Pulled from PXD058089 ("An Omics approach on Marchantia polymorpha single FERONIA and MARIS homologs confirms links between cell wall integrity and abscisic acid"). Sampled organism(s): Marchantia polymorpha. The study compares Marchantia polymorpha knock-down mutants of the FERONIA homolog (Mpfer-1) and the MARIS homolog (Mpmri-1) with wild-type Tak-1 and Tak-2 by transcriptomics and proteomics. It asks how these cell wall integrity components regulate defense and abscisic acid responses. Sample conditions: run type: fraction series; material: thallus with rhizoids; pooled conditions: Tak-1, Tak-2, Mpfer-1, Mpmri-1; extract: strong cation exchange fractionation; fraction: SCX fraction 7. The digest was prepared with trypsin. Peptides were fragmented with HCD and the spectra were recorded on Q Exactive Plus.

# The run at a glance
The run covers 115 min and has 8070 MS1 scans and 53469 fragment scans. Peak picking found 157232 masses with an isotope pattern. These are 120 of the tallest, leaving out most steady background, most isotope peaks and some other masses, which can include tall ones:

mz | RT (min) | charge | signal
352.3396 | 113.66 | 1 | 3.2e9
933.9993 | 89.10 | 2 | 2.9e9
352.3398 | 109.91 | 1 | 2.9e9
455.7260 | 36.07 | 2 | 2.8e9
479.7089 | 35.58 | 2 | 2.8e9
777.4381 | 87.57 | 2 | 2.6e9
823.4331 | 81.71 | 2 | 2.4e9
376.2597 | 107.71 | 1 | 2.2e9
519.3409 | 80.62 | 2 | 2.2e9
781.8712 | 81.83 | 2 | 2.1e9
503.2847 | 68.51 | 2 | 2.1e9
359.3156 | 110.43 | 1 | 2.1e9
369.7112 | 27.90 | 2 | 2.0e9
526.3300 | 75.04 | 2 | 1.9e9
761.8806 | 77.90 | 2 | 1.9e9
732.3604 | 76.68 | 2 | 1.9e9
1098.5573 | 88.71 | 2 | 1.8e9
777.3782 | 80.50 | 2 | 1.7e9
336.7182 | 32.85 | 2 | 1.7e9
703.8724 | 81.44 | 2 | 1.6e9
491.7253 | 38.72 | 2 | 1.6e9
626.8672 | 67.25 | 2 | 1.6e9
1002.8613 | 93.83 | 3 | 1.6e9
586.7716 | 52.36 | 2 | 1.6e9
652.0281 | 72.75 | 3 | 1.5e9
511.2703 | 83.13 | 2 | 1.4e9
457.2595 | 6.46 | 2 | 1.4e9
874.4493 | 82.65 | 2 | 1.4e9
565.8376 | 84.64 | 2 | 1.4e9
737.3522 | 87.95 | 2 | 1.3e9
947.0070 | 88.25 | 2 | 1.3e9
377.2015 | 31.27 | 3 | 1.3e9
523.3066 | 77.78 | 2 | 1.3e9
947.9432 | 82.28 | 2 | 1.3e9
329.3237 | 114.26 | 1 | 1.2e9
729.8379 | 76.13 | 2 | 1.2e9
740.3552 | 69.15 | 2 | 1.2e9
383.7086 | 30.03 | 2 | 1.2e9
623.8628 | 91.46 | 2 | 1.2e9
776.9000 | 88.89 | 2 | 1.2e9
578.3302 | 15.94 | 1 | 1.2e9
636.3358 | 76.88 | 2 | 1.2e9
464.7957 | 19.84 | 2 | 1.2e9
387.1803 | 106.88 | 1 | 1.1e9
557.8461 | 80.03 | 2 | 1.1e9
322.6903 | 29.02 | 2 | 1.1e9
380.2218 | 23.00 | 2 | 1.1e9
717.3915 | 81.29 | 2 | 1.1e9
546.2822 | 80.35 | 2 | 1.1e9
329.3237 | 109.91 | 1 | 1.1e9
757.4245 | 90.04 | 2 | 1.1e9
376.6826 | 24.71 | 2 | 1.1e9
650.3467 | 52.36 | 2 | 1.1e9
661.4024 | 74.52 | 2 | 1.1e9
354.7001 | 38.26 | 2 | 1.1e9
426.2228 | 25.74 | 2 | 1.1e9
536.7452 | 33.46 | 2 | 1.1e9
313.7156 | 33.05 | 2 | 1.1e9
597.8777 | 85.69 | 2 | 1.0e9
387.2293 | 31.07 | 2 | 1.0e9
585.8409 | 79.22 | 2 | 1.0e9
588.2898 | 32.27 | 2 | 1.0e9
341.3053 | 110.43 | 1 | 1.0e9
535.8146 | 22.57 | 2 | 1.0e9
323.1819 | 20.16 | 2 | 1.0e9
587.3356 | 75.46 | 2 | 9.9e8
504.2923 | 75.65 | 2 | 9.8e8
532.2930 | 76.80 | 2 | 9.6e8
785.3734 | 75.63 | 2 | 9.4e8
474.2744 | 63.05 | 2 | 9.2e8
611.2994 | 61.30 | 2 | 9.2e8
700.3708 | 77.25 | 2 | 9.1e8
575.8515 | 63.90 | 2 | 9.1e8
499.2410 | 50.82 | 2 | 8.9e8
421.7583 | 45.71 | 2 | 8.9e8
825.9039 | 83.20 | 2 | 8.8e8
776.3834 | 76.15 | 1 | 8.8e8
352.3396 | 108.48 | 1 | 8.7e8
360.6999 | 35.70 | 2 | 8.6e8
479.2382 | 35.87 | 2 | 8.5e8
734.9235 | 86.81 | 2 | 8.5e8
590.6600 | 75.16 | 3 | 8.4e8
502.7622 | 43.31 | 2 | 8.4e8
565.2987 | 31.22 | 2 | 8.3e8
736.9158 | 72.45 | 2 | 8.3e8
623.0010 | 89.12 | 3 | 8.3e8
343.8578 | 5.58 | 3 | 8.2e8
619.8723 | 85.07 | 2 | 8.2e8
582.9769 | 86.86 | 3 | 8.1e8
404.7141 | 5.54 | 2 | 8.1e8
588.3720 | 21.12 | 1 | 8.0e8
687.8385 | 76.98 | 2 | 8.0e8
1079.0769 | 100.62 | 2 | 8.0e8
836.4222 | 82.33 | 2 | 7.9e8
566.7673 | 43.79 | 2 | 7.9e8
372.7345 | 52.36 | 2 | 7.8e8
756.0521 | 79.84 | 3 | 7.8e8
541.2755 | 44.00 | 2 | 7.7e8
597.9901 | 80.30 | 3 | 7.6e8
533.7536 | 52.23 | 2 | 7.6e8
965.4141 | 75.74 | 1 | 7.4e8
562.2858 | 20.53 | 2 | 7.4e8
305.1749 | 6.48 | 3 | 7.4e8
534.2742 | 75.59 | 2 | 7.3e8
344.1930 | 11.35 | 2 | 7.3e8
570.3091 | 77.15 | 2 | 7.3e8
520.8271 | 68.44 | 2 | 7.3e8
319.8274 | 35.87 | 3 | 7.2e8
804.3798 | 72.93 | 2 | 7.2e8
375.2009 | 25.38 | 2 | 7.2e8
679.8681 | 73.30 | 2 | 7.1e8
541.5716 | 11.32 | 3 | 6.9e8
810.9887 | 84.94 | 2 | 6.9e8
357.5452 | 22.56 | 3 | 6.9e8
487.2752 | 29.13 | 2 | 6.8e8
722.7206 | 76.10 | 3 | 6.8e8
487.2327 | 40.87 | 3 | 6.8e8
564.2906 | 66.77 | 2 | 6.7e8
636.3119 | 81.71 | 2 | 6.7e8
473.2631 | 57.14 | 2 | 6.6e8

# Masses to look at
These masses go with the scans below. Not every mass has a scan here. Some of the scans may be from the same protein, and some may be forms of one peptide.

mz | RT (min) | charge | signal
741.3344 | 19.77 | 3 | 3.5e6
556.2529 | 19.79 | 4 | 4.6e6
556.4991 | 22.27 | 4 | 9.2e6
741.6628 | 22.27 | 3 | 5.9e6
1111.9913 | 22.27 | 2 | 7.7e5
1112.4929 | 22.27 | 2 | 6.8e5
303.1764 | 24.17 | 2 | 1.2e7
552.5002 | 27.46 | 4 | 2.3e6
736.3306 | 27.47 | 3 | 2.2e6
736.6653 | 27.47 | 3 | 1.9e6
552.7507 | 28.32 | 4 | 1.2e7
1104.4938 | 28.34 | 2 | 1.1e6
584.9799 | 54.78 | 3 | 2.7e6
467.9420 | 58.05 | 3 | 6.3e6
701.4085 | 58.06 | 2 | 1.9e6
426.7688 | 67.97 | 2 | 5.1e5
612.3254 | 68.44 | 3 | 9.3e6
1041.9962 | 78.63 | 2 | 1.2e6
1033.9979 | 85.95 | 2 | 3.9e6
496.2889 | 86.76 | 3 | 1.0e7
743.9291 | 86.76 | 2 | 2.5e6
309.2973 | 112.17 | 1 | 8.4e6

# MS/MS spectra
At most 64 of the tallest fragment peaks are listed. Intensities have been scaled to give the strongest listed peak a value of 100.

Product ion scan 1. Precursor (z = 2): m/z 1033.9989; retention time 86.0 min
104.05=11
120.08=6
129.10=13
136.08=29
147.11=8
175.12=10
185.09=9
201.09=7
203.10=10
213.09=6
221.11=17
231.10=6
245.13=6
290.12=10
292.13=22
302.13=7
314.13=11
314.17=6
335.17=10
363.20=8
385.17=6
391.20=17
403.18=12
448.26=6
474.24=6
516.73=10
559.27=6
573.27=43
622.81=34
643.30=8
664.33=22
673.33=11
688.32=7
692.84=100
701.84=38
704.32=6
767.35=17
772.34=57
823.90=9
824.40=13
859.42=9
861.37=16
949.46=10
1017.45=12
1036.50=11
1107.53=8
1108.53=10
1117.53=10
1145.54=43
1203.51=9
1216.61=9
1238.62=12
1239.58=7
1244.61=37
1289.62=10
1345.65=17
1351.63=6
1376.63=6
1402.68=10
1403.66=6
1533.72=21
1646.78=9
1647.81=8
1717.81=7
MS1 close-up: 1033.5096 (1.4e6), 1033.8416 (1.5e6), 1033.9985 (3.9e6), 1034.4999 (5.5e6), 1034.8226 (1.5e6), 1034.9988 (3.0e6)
ID: RPASNMDPYIVTGMIAETT (very strong)
From: Glutamine synthetase (Mp_6g06750, A0AAF6BP94)
Interpreted peaks: immonium M 104.05, immonium Y 136.08, int. DP-28 185.09, int. AE 201.09, y(2)-18 203.10, int. DP 213.09, y(2) 221.11, int. ET 231.10, int. MI 245.13, int. TGM 290.12, int. AET 302.13, int. IAE 314.17, y(4)-18 403.18, b(9)^2 516.73, b(10)^2 573.27, b(11)^2 622.81, b(12)-18^2 664.33, b(12)^2 673.33, b(13)-18^2 692.84, b(13)^2 701.84, y(7)-18 704.32, b(14)^2 767.35, b(7) 772.34, b(15)^2 823.90, b(15)^2 iso1 824.40, b(16)^2 859.42, b(10) 1145.54, a(11) 1216.61, b(11) 1244.61, b(12) 1345.65, b(13) 1402.68, b(14) 1533.72

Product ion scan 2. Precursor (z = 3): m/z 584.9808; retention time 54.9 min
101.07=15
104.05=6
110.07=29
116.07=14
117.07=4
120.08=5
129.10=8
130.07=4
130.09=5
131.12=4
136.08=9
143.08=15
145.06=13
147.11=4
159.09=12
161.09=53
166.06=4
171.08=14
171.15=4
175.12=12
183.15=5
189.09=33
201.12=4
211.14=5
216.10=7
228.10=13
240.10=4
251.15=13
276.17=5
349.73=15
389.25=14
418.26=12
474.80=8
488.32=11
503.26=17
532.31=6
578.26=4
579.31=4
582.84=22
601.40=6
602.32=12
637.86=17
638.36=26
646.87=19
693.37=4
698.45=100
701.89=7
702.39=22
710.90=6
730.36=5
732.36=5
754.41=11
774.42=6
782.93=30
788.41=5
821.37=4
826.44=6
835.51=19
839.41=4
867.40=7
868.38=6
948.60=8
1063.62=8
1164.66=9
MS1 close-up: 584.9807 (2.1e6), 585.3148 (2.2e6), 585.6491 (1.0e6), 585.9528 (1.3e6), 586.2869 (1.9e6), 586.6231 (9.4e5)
ID: TSGSQQTDLHPLVITR (very strong)
From: Uncharacterized protein (Mp_3g21250, A0AAF6B364)
Interpreted peaks: immonium Q 101.07, immonium H 110.07, int. SG-28 117.07, int. SG 145.06, a(2) 161.09, b(2)-18 171.08, y(1) 175.12, int. PL-28 183.15, b(2) 189.09, int. PL 211.14, int. SQ 216.10, b(3)-18 228.10, int. LH 251.15, y(2) 276.17, y(6)^2 349.73, y(3) 389.25, y(7)^2 418.26, y(8)^2 474.80, y(4) 488.32, y(9)^2 532.31, parent-17^3 579.31, y(10)^2 582.84, y(5) 601.40, y(11)-18^2 637.86, y(11)-17^2 638.36, y(11)^2 646.87, y(6) 698.45, y(12)-18^2 701.89, y(12)-17^2 702.39, y(12)^2 710.90, y(13)^2 754.41, y(14)-17^2 774.42, y(14)^2 782.93, y(15)^2 826.44, y(7) 835.51, y(8) 948.60, y(9) 1063.62, y(10) 1164.66

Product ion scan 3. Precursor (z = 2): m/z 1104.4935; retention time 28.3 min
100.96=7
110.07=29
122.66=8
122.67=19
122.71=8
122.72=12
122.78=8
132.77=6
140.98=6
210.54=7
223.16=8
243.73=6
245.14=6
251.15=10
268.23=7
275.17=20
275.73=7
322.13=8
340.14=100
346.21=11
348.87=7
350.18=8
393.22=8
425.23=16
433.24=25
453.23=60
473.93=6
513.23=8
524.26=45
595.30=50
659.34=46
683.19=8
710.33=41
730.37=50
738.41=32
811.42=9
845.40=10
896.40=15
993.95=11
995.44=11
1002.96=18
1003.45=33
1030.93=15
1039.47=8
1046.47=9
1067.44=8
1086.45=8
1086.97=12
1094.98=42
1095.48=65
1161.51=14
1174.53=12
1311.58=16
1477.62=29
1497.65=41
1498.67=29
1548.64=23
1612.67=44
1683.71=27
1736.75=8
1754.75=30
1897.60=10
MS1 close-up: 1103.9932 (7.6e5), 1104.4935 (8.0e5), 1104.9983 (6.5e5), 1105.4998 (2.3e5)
ID: MAHIAAN[+0.9840]GEHQSNDAPESAGAK isolated at M+1 (strong)
From: Uncharacterized protein (Mp_3g21250, A0AAF6B364)
Interpreted peaks: immonium H 110.07, int. HI-28 223.16, int. HI 251.15, y(3) 275.17, b(3)-18 322.13, b(3) 340.14, y(4) 346.21, int. AHIA 393.22, a(4) 425.23, y(5) 433.24, b(4) 453.23, int. PESAGA 513.23, b(5) 524.26, b(6) 595.30, y(7) 659.34, b(7) 710.33, y(8) 730.37, y(9) 845.40, b(9) 896.40, y(20)-18^2 993.95, b(20)^2 995.44, y(20)^2 1002.96, b(21)^2 1030.93, y(11) 1046.47, parent-18^2 1094.98, parent-17^2 1095.48, b(11) 1161.51, y(12) 1174.53, y(13) 1311.58, b(14) 1477.62, y(15) 1497.65, b(15) 1548.64, y(16) 1612.67, y(17) 1683.71, y(18)-18 1736.75, y(18) 1754.75

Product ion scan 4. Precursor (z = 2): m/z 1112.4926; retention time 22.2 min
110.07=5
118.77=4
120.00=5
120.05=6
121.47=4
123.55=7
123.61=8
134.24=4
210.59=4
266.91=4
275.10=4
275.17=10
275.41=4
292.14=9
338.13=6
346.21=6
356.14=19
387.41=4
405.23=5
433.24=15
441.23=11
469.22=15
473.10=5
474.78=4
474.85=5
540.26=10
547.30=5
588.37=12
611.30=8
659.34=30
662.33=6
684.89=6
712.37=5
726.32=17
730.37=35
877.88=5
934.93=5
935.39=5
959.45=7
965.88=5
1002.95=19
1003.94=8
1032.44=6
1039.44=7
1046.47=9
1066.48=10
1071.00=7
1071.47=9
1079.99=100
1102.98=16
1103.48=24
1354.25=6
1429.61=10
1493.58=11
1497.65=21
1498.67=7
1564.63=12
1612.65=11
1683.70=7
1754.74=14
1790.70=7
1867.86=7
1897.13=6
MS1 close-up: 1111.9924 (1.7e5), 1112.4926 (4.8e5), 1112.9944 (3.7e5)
ID: M[+15.9949]AHIAAN[+0.9840]GEHQSNDAPESAGAK isolated at M+1 (strong)
From: Uncharacterized protein (Mp_3g21250, A0AAF6B364)
Interpreted peaks: immonium H 110.07, y(3) 275.17, b(3)-64 292.14, b(3)-18 338.13, y(4) 346.21, b(3) 356.14, y(5) 433.24, a(4) 441.23, b(4) 469.22, b(5) 540.26, b(6)-64 547.30, b(6) 611.30, y(7) 659.34, b(7)-64 662.33, y(8)-18 712.37, b(7) 726.32, y(8) 730.37, y(18)^2 877.88, y(10) 959.45, b(19)-18^2 965.88, y(20)^2 1002.95, b(10)-17 1032.44, y(11) 1046.47, parent-64^2 1079.99, parent-18^2 1102.98, parent-17^2 1103.48, b(14)-64 1429.61, b(14) 1493.58, y(15) 1497.65, b(15) 1564.63, y(16) 1612.65, y(17) 1683.70, y(18) 1754.74, y(19) 1867.86

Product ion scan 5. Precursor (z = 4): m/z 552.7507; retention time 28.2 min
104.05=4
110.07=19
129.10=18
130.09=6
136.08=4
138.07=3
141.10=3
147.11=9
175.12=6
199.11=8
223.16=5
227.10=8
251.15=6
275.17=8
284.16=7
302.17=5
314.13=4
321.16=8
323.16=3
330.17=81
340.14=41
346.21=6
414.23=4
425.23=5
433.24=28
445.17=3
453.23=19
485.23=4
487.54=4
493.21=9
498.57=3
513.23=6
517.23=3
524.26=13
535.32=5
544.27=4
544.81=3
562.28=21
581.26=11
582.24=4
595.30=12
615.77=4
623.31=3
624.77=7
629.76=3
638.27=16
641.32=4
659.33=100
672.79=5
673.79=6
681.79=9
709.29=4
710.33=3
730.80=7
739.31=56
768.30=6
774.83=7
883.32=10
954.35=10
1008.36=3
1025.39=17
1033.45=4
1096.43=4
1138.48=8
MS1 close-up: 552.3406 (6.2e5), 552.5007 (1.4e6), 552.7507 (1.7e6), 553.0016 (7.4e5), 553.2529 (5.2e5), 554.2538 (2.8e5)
ID: MAHIAAN[+0.9840]GEHQSNDAPESAGAK isolated at M+1 (strong)
From: Uncharacterized protein (Mp_3g21250, A0AAF6B364)
Interpreted peaks: immonium M 104.05, immonium H 110.07, y(1)-18 129.10, y(1)-17 130.09, y(1) 147.11, int. PE-28 199.11, int. HI-28 223.16, int. PE 227.10, int. HI 251.15, y(3) 275.17, int. PES 314.13, y(7)-18^2 321.16, y(7)^2 330.17, b(3) 340.14, y(4) 346.21, a(4) 425.23, y(5) 433.24, int. QSND 445.17, b(4) 453.23, b(14)^3 493.21, int. PESAGA 513.23, b(10)^2 517.23, b(5) 524.26, y(6)-18 544.27, y(6) 562.28, b(11)^2 581.26, b(6) 595.30, b(12)-18^2 615.77, b(12)^2 624.77, y(7)-18 641.32, y(7) 659.33, b(13)-18^2 672.79, b(13)^2 681.79, b(7) 710.33, b(14)-17^2 730.80, b(14)^2 739.31, b(15)^2 774.83, b(10) 1033.45

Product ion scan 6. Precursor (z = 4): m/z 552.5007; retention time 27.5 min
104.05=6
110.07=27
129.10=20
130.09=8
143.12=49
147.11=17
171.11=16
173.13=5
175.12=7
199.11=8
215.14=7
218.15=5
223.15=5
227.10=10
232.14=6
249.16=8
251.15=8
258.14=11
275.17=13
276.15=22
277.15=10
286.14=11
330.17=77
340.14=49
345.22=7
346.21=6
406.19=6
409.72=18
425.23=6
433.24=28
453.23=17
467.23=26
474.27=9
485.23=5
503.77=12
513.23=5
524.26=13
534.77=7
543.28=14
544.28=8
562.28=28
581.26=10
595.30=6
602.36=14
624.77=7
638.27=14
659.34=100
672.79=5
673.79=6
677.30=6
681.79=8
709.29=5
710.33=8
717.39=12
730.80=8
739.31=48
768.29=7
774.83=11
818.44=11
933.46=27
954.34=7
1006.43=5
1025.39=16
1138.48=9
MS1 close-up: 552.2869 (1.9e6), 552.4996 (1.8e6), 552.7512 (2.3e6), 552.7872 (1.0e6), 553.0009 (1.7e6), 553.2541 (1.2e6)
ID: MAHIAAN[+0.9840]GEHQSNDAPESAGAK (very strong)
From: Uncharacterized protein (Mp_3g21250, A0AAF6B364)
Interpreted peaks: immonium M 104.05, immonium H 110.07, y(1)-18 129.10, y(1)-17 130.09, y(1) 147.11, int. PE-28 199.11, y(2) 218.15, int. HI-28 223.15, int. PE 227.10, int. HI 251.15, y(3)-17 258.14, y(3) 275.17, y(7)^2 330.17, b(3) 340.14, y(4) 346.21, a(4) 425.23, y(5) 433.24, b(4) 453.23, int. PESAGA 513.23, b(5) 524.26, y(6)-18 544.28, y(6) 562.28, b(11)^2 581.26, b(6) 595.30, b(12)^2 624.77, y(7) 659.34, b(13)-18^2 672.79, b(13)^2 681.79, b(7) 710.33, b(14)-17^2 730.80, b(14)^2 739.31, b(15)^2 774.83

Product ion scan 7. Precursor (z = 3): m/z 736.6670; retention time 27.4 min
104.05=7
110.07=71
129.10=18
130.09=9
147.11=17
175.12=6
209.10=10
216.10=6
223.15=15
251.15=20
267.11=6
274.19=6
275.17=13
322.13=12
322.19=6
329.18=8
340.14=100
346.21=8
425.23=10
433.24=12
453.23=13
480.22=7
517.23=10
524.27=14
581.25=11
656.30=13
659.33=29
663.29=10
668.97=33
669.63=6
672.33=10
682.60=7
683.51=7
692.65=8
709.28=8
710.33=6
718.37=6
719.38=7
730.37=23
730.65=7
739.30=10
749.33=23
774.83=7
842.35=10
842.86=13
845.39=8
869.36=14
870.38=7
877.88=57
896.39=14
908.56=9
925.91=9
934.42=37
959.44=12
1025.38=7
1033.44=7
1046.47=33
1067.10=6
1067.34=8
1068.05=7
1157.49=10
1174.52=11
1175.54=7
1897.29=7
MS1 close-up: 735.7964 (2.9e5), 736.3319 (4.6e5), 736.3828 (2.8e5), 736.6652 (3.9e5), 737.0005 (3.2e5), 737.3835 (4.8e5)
ID: MAHIAAN[+0.9840]GEHQSNDAPESAGAK isolated at M+1 (strong)
From: Uncharacterized protein (Mp_3g21250, A0AAF6B364)
Interpreted peaks: immonium M 104.05, immonium H 110.07, y(1)-18 129.10, y(1)-17 130.09, y(1) 147.11, int. AH 209.10, int. QS 216.10, int. HI-28 223.15, int. HI 251.15, y(3) 275.17, b(3)-18 322.13, int. AHI 322.19, y(4)-17 329.18, b(3) 340.14, y(4) 346.21, a(4) 425.23, y(5) 433.24, b(4) 453.23, y(10)^2 480.22, b(10)^2 517.23, b(5) 524.27, y(13)^2 656.30, y(7) 659.33, y(20)^3 668.97, y(21)^3 692.65, b(7) 710.33, y(8) 730.37, parent-17^3 730.65, b(14)^2 739.30, y(15)^2 749.33, b(15)^2 774.83, y(17)^2 842.35, y(17)^2 iso1 842.86, y(9) 845.39, y(18)-17^2 869.36, y(18)^2 877.88, b(9) 896.39, y(19)-17^2 925.91, y(19)^2 934.42, y(10) 959.44, b(10) 1033.44, y(11) 1046.47, y(12)-17 1157.49, y(12) 1174.52

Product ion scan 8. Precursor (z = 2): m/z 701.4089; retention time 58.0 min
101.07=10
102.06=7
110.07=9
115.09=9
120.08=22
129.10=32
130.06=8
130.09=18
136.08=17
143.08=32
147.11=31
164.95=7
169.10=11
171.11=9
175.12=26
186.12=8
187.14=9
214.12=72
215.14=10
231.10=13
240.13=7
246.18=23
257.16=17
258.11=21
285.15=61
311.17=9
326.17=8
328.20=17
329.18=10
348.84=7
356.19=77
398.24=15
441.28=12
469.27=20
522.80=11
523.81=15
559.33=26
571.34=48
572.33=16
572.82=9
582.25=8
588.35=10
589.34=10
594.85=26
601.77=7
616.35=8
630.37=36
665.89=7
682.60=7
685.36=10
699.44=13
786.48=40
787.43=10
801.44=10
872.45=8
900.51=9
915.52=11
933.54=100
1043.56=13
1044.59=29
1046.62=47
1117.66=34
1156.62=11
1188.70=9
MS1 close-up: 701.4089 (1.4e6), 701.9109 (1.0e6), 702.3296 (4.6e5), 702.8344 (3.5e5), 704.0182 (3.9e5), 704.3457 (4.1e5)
ID: AAAAAIFSKPEVVK (very strong)
From: Glutamine synthetase (Mp_6g06750, A0AAF6BP94)
Interpreted peaks: immonium E 102.06, a(2) 115.09, immonium F 120.08, y(1)-18 129.10, y(1)-17 130.09, b(2) 143.08, y(1) 147.11, a(3) 186.12, b(3) 214.12, y(2) 246.18, a(4) 257.16, b(4) 285.15, int. PEV 326.17, a(5) 328.20, b(5) 356.19, a(6) 441.28, b(6) 469.27, y(9)^2 523.81, y(10)^2 559.33, y(5) 571.34, y(11)^2 594.85, y(12)^2 630.37, y(13)^2 665.89, b(8)-18 685.36, y(6) 699.44, y(7) 786.48, y(8)-18 915.52, y(8) 933.54, y(9) 1046.62, y(10) 1117.66, b(12) 1156.62, y(11) 1188.70

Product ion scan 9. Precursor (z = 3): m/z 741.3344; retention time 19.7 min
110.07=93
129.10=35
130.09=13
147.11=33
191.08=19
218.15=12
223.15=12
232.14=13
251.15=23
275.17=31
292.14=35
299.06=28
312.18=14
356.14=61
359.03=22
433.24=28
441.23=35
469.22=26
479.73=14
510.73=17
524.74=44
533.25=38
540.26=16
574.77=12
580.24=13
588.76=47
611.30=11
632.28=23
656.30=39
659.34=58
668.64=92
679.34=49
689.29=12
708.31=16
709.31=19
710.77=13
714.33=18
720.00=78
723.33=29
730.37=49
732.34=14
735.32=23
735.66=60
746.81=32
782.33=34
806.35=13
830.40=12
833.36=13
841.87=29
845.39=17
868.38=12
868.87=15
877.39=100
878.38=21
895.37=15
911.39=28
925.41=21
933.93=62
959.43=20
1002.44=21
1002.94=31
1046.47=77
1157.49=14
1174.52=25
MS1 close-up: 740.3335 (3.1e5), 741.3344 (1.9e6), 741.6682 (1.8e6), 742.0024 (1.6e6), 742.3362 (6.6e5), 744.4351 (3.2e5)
Against scan 6, the neutral mass is about 15.01 Da heavier. The peaks in common include that scan's y(1), y(2), y(3), y(5) and y(7). Shifted by that mass, divided by the ion's charge: that scan's b(11)^2 to 588.76, b(12)^2 to 632.28, b(13)^2 to 689.29, b(14)^2 to 746.81, b(15)^2 to 782.33.
ID: M[+15.9949]AHIAANGEHQSNDAPESAGAK (very strong)
From: Uncharacterized protein (Mp_3g21250, A0AAF6B364)
Interpreted peaks: immonium H 110.07, y(1)-18 129.10, y(1)-17 130.09, y(1) 147.11, a(2) 191.08, y(2) 218.15, int. HI-28 223.15, int. HI 251.15, y(3) 275.17, b(3)-64 292.14, b(3) 356.14, y(5) 433.24, a(4) 441.23, b(4) 469.22, b(10)^2 524.74, b(5) 540.26, b(11)-17^2 580.24, b(11)^2 588.76, b(6) 611.30, b(12)^2 632.28, y(13)^2 656.30, y(7) 659.34, y(20)^3 668.64, b(13)^2 689.29, b(7)-17 708.31, parent-64^3 720.00, y(8) 730.37, parent-18^3 735.32, parent-17^3 735.66, b(14)^2 746.81, b(15)^2 782.33, y(16)^2 806.35, y(17)-17^2 833.36, y(17)^2 841.87, y(9) 845.39, y(18)-18^2 868.38, y(18)-17^2 868.87, y(18)^2 877.39, b(17)^2 895.37, b(9) 911.39, y(19)-17^2 925.41, y(19)^2 933.93, y(10) 959.43, y(20)^2 1002.44, b(20)^2 1002.94, y(11) 1046.47, y(12)-17 1157.49, y(12) 1174.52

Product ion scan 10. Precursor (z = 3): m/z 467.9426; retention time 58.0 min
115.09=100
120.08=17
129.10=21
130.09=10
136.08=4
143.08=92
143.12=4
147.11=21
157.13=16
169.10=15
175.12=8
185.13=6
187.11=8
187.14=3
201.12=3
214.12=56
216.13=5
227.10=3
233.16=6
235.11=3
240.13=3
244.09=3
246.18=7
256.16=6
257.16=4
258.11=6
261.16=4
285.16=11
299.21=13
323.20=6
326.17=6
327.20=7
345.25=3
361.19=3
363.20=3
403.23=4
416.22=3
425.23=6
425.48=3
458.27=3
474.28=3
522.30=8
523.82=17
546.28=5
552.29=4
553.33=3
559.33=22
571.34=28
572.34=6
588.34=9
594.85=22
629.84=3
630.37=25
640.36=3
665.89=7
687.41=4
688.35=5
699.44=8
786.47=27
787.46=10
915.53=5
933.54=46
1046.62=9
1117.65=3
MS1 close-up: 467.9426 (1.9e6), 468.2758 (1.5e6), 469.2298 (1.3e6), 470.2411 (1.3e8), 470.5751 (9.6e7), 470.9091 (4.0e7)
The same neutral mass as scan 8, in a different charge state and at about the same time. The peaks in common include that scan's y(8), y(9), y(9)^2, y(10), y(10)^2, y(11)^2, y(12)^2 and y(13)^2.
ID: AAAAAIFSKPEVVK (very strong)
From: Glutamine synthetase (Mp_6g06750, A0AAF6BP94)
Interpreted peaks: a(2) 115.09, immonium F 120.08, y(1)-18 129.10, y(1)-17 130.09, b(2) 143.08, y(1) 147.11, int. AI-28 157.13, int. AI 185.13, b(3) 214.12, int. SK 216.13, int. PE 227.10, int. IF-28 233.16, int. FS 235.11, y(2) 246.18, int. AAI 256.16, a(4) 257.16, int. IF 261.16, b(4) 285.16, int. PEV 326.17, int. AAAI 327.20, y(3) 345.25, int. FSK 363.20, y(8)-18^2 458.27, y(9)^2 523.82, y(5)-18 553.33, y(10)^2 559.33, y(5) 571.34, y(11)^2 594.85, y(12)^2 630.37, y(13)^2 665.89, y(6) 699.44, y(7) 786.47, y(8)-18 915.53, y(8) 933.54, y(9) 1046.62, y(10) 1117.65
Probably co-isolated: AADVGADLVGKVER (3+), giving y(1) 175.12, b(3) 258.11, y(3) 403.23, y(5) 588.34, y(6) 687.41

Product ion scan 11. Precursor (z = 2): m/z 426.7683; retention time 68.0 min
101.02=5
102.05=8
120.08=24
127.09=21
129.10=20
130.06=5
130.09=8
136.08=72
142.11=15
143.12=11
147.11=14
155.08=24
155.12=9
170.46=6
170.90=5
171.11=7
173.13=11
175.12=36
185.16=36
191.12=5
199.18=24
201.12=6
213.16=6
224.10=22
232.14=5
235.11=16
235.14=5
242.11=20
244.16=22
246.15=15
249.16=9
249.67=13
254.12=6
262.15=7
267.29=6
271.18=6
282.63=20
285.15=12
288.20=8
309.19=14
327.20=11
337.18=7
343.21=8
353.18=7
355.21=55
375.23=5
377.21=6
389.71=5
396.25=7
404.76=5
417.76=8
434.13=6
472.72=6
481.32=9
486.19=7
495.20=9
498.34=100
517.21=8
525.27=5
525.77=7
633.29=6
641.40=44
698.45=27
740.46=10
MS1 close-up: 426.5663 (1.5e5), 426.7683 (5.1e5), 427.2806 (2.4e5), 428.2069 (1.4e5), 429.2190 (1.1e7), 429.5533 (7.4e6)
ID: GPSIPILR (strong)
From: amino-acid N-acetyltransferase (Mp_4g13070, A0AAF6B9E6)
Interpreted peaks: a(2) 127.09, b(2) 155.08, y(1) 175.12, b(3)-18 224.10, b(3) 242.11, y(4)^2 249.67, y(2)-17 271.18, y(2) 288.20, b(4)-18 337.18, y(4)-17 481.32, y(4) 498.34, y(6) 698.45

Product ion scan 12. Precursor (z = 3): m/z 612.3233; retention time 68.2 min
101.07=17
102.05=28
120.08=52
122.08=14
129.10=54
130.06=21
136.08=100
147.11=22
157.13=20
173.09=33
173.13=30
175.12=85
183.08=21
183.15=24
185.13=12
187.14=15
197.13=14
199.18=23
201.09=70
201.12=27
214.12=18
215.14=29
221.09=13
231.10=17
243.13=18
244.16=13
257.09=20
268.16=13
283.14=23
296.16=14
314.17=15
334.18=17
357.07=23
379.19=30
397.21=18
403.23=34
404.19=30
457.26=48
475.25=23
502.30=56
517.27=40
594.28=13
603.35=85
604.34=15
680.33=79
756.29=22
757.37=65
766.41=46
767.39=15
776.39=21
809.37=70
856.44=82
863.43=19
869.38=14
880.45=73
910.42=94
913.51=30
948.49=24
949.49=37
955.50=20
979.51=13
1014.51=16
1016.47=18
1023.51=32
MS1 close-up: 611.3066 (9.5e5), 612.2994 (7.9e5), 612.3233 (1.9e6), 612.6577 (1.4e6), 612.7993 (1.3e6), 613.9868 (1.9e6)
ID: KQLEEEVVNYTVVER (very strong)
From: amino-acid N-acetyltransferase (Mp_4g13070, A0AAF6B9E6)
Interpreted peaks: immonium Q 101.07, immonium E 102.05, b(2)-18^2 120.08, immonium Y 136.08, y(1) 175.12, y(3) 403.23, y(4) 502.30, y(5) 603.35, b(6) 757.37, y(6) 766.41, b(7) 856.44, y(7)-17 863.43, y(7) 880.45, b(8) 955.50, y(8) 979.51

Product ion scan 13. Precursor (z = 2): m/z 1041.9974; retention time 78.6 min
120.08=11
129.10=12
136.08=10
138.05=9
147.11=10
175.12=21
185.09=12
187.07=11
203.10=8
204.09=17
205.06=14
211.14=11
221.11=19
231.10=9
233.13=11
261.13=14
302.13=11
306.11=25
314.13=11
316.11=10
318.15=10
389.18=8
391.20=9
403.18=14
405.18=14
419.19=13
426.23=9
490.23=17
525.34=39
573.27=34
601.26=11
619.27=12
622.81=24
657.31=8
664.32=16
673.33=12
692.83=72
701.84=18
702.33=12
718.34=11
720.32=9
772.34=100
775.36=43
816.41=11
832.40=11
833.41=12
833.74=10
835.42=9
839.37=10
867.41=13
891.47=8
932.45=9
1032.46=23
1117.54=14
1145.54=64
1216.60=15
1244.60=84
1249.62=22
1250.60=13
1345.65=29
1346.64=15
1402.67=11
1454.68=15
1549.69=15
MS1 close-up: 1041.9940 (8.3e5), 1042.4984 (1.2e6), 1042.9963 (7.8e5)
Compared with scan 1, this peptide measures about 16.00 Da heavier. Recurring here: that scan's b(10)^2, b(11), b(11)^2, b(12), b(12)^2, b(13), b(13)^2 and y(2). Shifted by that mass, divided by the ion's charge: scan 1's b(14) to 1549.69, b(14)^2 to 775.36, b(16)^2 to 867.41.
ID: RPASNMDPYIVTGM[+15.9949]IAETT (very strong)
From: Glutamine synthetase (Mp_6g06750, A0AAF6BP94)
Interpreted peaks: immonium Y 136.08, y(2)-18 203.10, int. GM[+15.9949] 205.06, y(2) 221.11, int. ET 231.10, int. M[+15.9949]I-28 233.13, int. M[+15.9949]I 261.13, int. AET 302.13, int. TGM[+15.9949] 306.11, int. GM[+15.9949]I 318.15, int. GM[+15.9949]IA 389.18, y(4)-18 403.18, int. VTGM[+15.9949] 405.18, int. TGM[+15.9949]I 419.19, b(10)^2 573.27, b(11)^2 622.81, b(6) 657.31, b(12)-18^2 664.32, b(12)^2 673.33, b(13)-18^2 692.83, b(13)^2 701.84, y(7)-18 720.32, b(7) 772.34, b(14)^2 775.36, y(8) 839.37, b(16)^2 867.41, b(9) 1032.46, a(10) 1117.54, b(10) 1145.54, a(11) 1216.60, b(11) 1244.60, b(12) 1345.65, b(13) 1402.67, b(14) 1549.69

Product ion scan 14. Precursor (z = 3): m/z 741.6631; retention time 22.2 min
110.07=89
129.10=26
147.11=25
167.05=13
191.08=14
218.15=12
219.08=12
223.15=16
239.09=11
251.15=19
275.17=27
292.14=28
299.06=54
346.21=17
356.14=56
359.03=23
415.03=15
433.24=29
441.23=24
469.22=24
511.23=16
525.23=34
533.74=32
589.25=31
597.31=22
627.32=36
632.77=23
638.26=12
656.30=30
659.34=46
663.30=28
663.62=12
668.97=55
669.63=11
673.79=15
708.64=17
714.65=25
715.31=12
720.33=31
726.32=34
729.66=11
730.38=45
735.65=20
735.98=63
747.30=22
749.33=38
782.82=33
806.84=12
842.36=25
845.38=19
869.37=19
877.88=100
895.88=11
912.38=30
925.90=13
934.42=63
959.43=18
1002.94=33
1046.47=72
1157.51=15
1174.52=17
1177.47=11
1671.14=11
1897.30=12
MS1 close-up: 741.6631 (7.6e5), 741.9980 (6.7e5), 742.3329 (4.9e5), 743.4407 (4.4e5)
Against scan 9, this peptide measures about 0.99 Da heavier. Recurring here: scan 9's y(5), y(7), y(8), y(9), y(10), y(11), y(12) and y(13)^2. Moved by the same mass, divided by the ion's charge: that scan's b(9) to 912.38, b(10)^2 to 525.23, b(11)^2 to 589.25, b(12)^2 to 632.77, b(14)^2 to 747.30.
ID: M[+15.9949]AHIAAN[+0.9840]GEHQSNDAPESAGAK (very strong)
From: Uncharacterized protein (Mp_3g21250, A0AAF6B364)
Interpreted peaks: immonium H 110.07, y(1)-18 129.10, y(1) 147.11, a(2) 191.08, y(2) 218.15, b(2) 219.08, int. HI-28 223.15, int. HI 251.15, y(3) 275.17, b(3)-64 292.14, y(4) 346.21, b(3) 356.14, y(5) 433.24, a(4) 441.23, b(4) 469.22, b(10)^2 525.23, b(11)^2 589.25, b(12)^2 632.77, y(13)^2 656.30, y(7) 659.34, parent-64^3 720.33, b(7) 726.32, y(8) 730.38, parent-18^3 735.65, parent-17^3 735.98, b(14)^2 747.30, y(15)^2 749.33, b(15)^2 782.82, y(16)^2 806.84, y(17)^2 842.36, y(9) 845.38, y(18)-17^2 869.37, y(18)^2 877.88, b(17)^2 895.88, b(9) 912.38, y(19)-17^2 925.90, y(19)^2 934.42, y(10) 959.43, y(20)^2 1002.94, y(11) 1046.47, y(12)-17 1157.51, y(12) 1174.52

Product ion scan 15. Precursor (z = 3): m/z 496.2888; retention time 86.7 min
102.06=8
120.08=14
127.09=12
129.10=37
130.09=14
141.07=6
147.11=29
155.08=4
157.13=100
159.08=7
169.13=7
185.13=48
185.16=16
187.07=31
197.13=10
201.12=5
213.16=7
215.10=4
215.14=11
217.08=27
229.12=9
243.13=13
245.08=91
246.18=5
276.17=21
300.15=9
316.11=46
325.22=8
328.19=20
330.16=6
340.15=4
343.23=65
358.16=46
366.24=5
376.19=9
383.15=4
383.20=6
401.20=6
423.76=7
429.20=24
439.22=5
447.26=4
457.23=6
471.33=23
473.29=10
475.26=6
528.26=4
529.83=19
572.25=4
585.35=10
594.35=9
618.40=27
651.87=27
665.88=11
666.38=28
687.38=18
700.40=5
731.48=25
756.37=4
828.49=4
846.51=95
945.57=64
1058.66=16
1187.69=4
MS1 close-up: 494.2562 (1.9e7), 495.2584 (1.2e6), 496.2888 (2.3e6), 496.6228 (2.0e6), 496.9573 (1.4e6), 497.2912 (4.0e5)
ID: LADELVDLFKPVK (very strong)
From: Uncharacterized protein (Mp_3g21250, A0AAF6B364)
Interpreted peaks: immonium E 102.06, immonium F 120.08, y(1)-18 129.10, y(1)-17 130.09, y(1) 147.11, a(2) 157.13, int. AD-28 159.08, int. PV-28 169.13, b(2) 185.13, int. LV-28 185.16, int. AD 187.07, int. PV 197.13, int. DL-28 201.12, int. LV 213.16, int. VD 215.10, int. EL-28 215.14, int. DE-28 217.08, int. DL 229.12, int. EL 243.13, int. DE 245.08, y(2) 246.18, int. FK 276.17, b(3) 300.15, int. ADE 316.11, y(3)-18 325.22, int. LVD 328.19, int. DEL-18 340.15, y(3) 343.23, int. DEL 358.16, y(6)^2 366.24, int. DLF 376.19, a(4) 401.20, y(7)^2 423.76, b(4) 429.20, int. DELV 457.23, y(4) 471.33, y(8)^2 473.29, int. VDLF 475.26, y(9)^2 529.83, y(10)-18^2 585.35, y(10)^2 594.35, y(5) 618.40, y(11)^2 651.87, y(12)^2 687.38, y(6) 731.48, b(7) 756.37, y(7)-18 828.49, y(7) 846.51, y(8) 945.57, y(9) 1058.66

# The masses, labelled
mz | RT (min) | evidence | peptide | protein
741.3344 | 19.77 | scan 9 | M[+15.9949]AHIAANGEHQSNDAPESAGAK | Uncharacterized protein (A0AAF6B364)
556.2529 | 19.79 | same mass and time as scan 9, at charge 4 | M[+15.9949]AHIAANGEHQSNDAPESAGAK | Uncharacterized protein (A0AAF6B364)
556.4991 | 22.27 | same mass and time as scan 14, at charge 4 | M[+15.9949]AHIAAN[+0.9840]GEHQSNDAPESAGAK | Uncharacterized protein (A0AAF6B364)
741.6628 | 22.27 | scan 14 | M[+15.9949]AHIAAN[+0.9840]GEHQSNDAPESAGAK | Uncharacterized protein (A0AAF6B364)
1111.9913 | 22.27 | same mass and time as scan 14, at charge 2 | M[+15.9949]AHIAAN[+0.9840]GEHQSNDAPESAGAK | Uncharacterized protein (A0AAF6B364)
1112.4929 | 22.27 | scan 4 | M[+15.9949]AHIAAN[+0.9840]GEHQSNDAPESAGAK isolated at M+1 | Uncharacterized protein (A0AAF6B364)
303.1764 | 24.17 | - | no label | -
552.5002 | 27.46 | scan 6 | MAHIAAN[+0.9840]GEHQSNDAPESAGAK | Uncharacterized protein (A0AAF6B364)
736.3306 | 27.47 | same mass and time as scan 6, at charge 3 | MAHIAAN[+0.9840]GEHQSNDAPESAGAK | Uncharacterized protein (A0AAF6B364)
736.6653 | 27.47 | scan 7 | MAHIAAN[+0.9840]GEHQSNDAPESAGAK isolated at M+1 | Uncharacterized protein (A0AAF6B364)
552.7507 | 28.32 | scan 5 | MAHIAAN[+0.9840]GEHQSNDAPESAGAK isolated at M+1 | Uncharacterized protein (A0AAF6B364)
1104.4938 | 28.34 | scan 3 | MAHIAAN[+0.9840]GEHQSNDAPESAGAK isolated at M+1 | Uncharacterized protein (A0AAF6B364)
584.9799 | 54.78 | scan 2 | TSGSQQTDLHPLVITR | Uncharacterized protein (A0AAF6B364)
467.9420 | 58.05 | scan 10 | AAAAAIFSKPEVVK | Glutamine synthetase (A0AAF6BP94)
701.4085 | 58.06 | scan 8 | AAAAAIFSKPEVVK | Glutamine synthetase (A0AAF6BP94)
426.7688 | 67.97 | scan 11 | GPSIPILR | amino-acid N-acetyltransferase (A0AAF6B9E6)
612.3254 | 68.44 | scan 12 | KQLEEEVVNYTVVER | amino-acid N-acetyltransferase (A0AAF6B9E6)
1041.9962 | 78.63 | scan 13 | RPASNMDPYIVTGM[+15.9949]IAETT | Glutamine synthetase (A0AAF6BP94)
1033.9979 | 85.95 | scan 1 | RPASNMDPYIVTGMIAETT | Glutamine synthetase (A0AAF6BP94)
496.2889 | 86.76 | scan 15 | LADELVDLFKPVK | Uncharacterized protein (A0AAF6B364)
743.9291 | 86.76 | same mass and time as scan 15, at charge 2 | LADELVDLFKPVK | Uncharacterized protein (A0AAF6B364)
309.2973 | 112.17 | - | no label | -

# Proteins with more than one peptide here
- Scans 1, 8, 10 and 13: 2 peptides of Glutamine synthetase (Mp_6g06750, A0AAF6BP94). These scans cover residues 108-121 and 333-351 of its 355 residues.
- Scans 2, 3, 4, 5, 6, 7, 9, 14 and 15: 3 peptides of Uncharacterized protein (Mp_3g21250, A0AAF6B364). These scans cover residues 44-65, 89-104 and 165-177 of its 531 residues.
- Scans 11 and 12: 2 peptides of amino-acid N-acetyltransferase (Mp_4g13070, A0AAF6B9E6). These scans cover residues 241-248 and 527-541 of its 651 residues.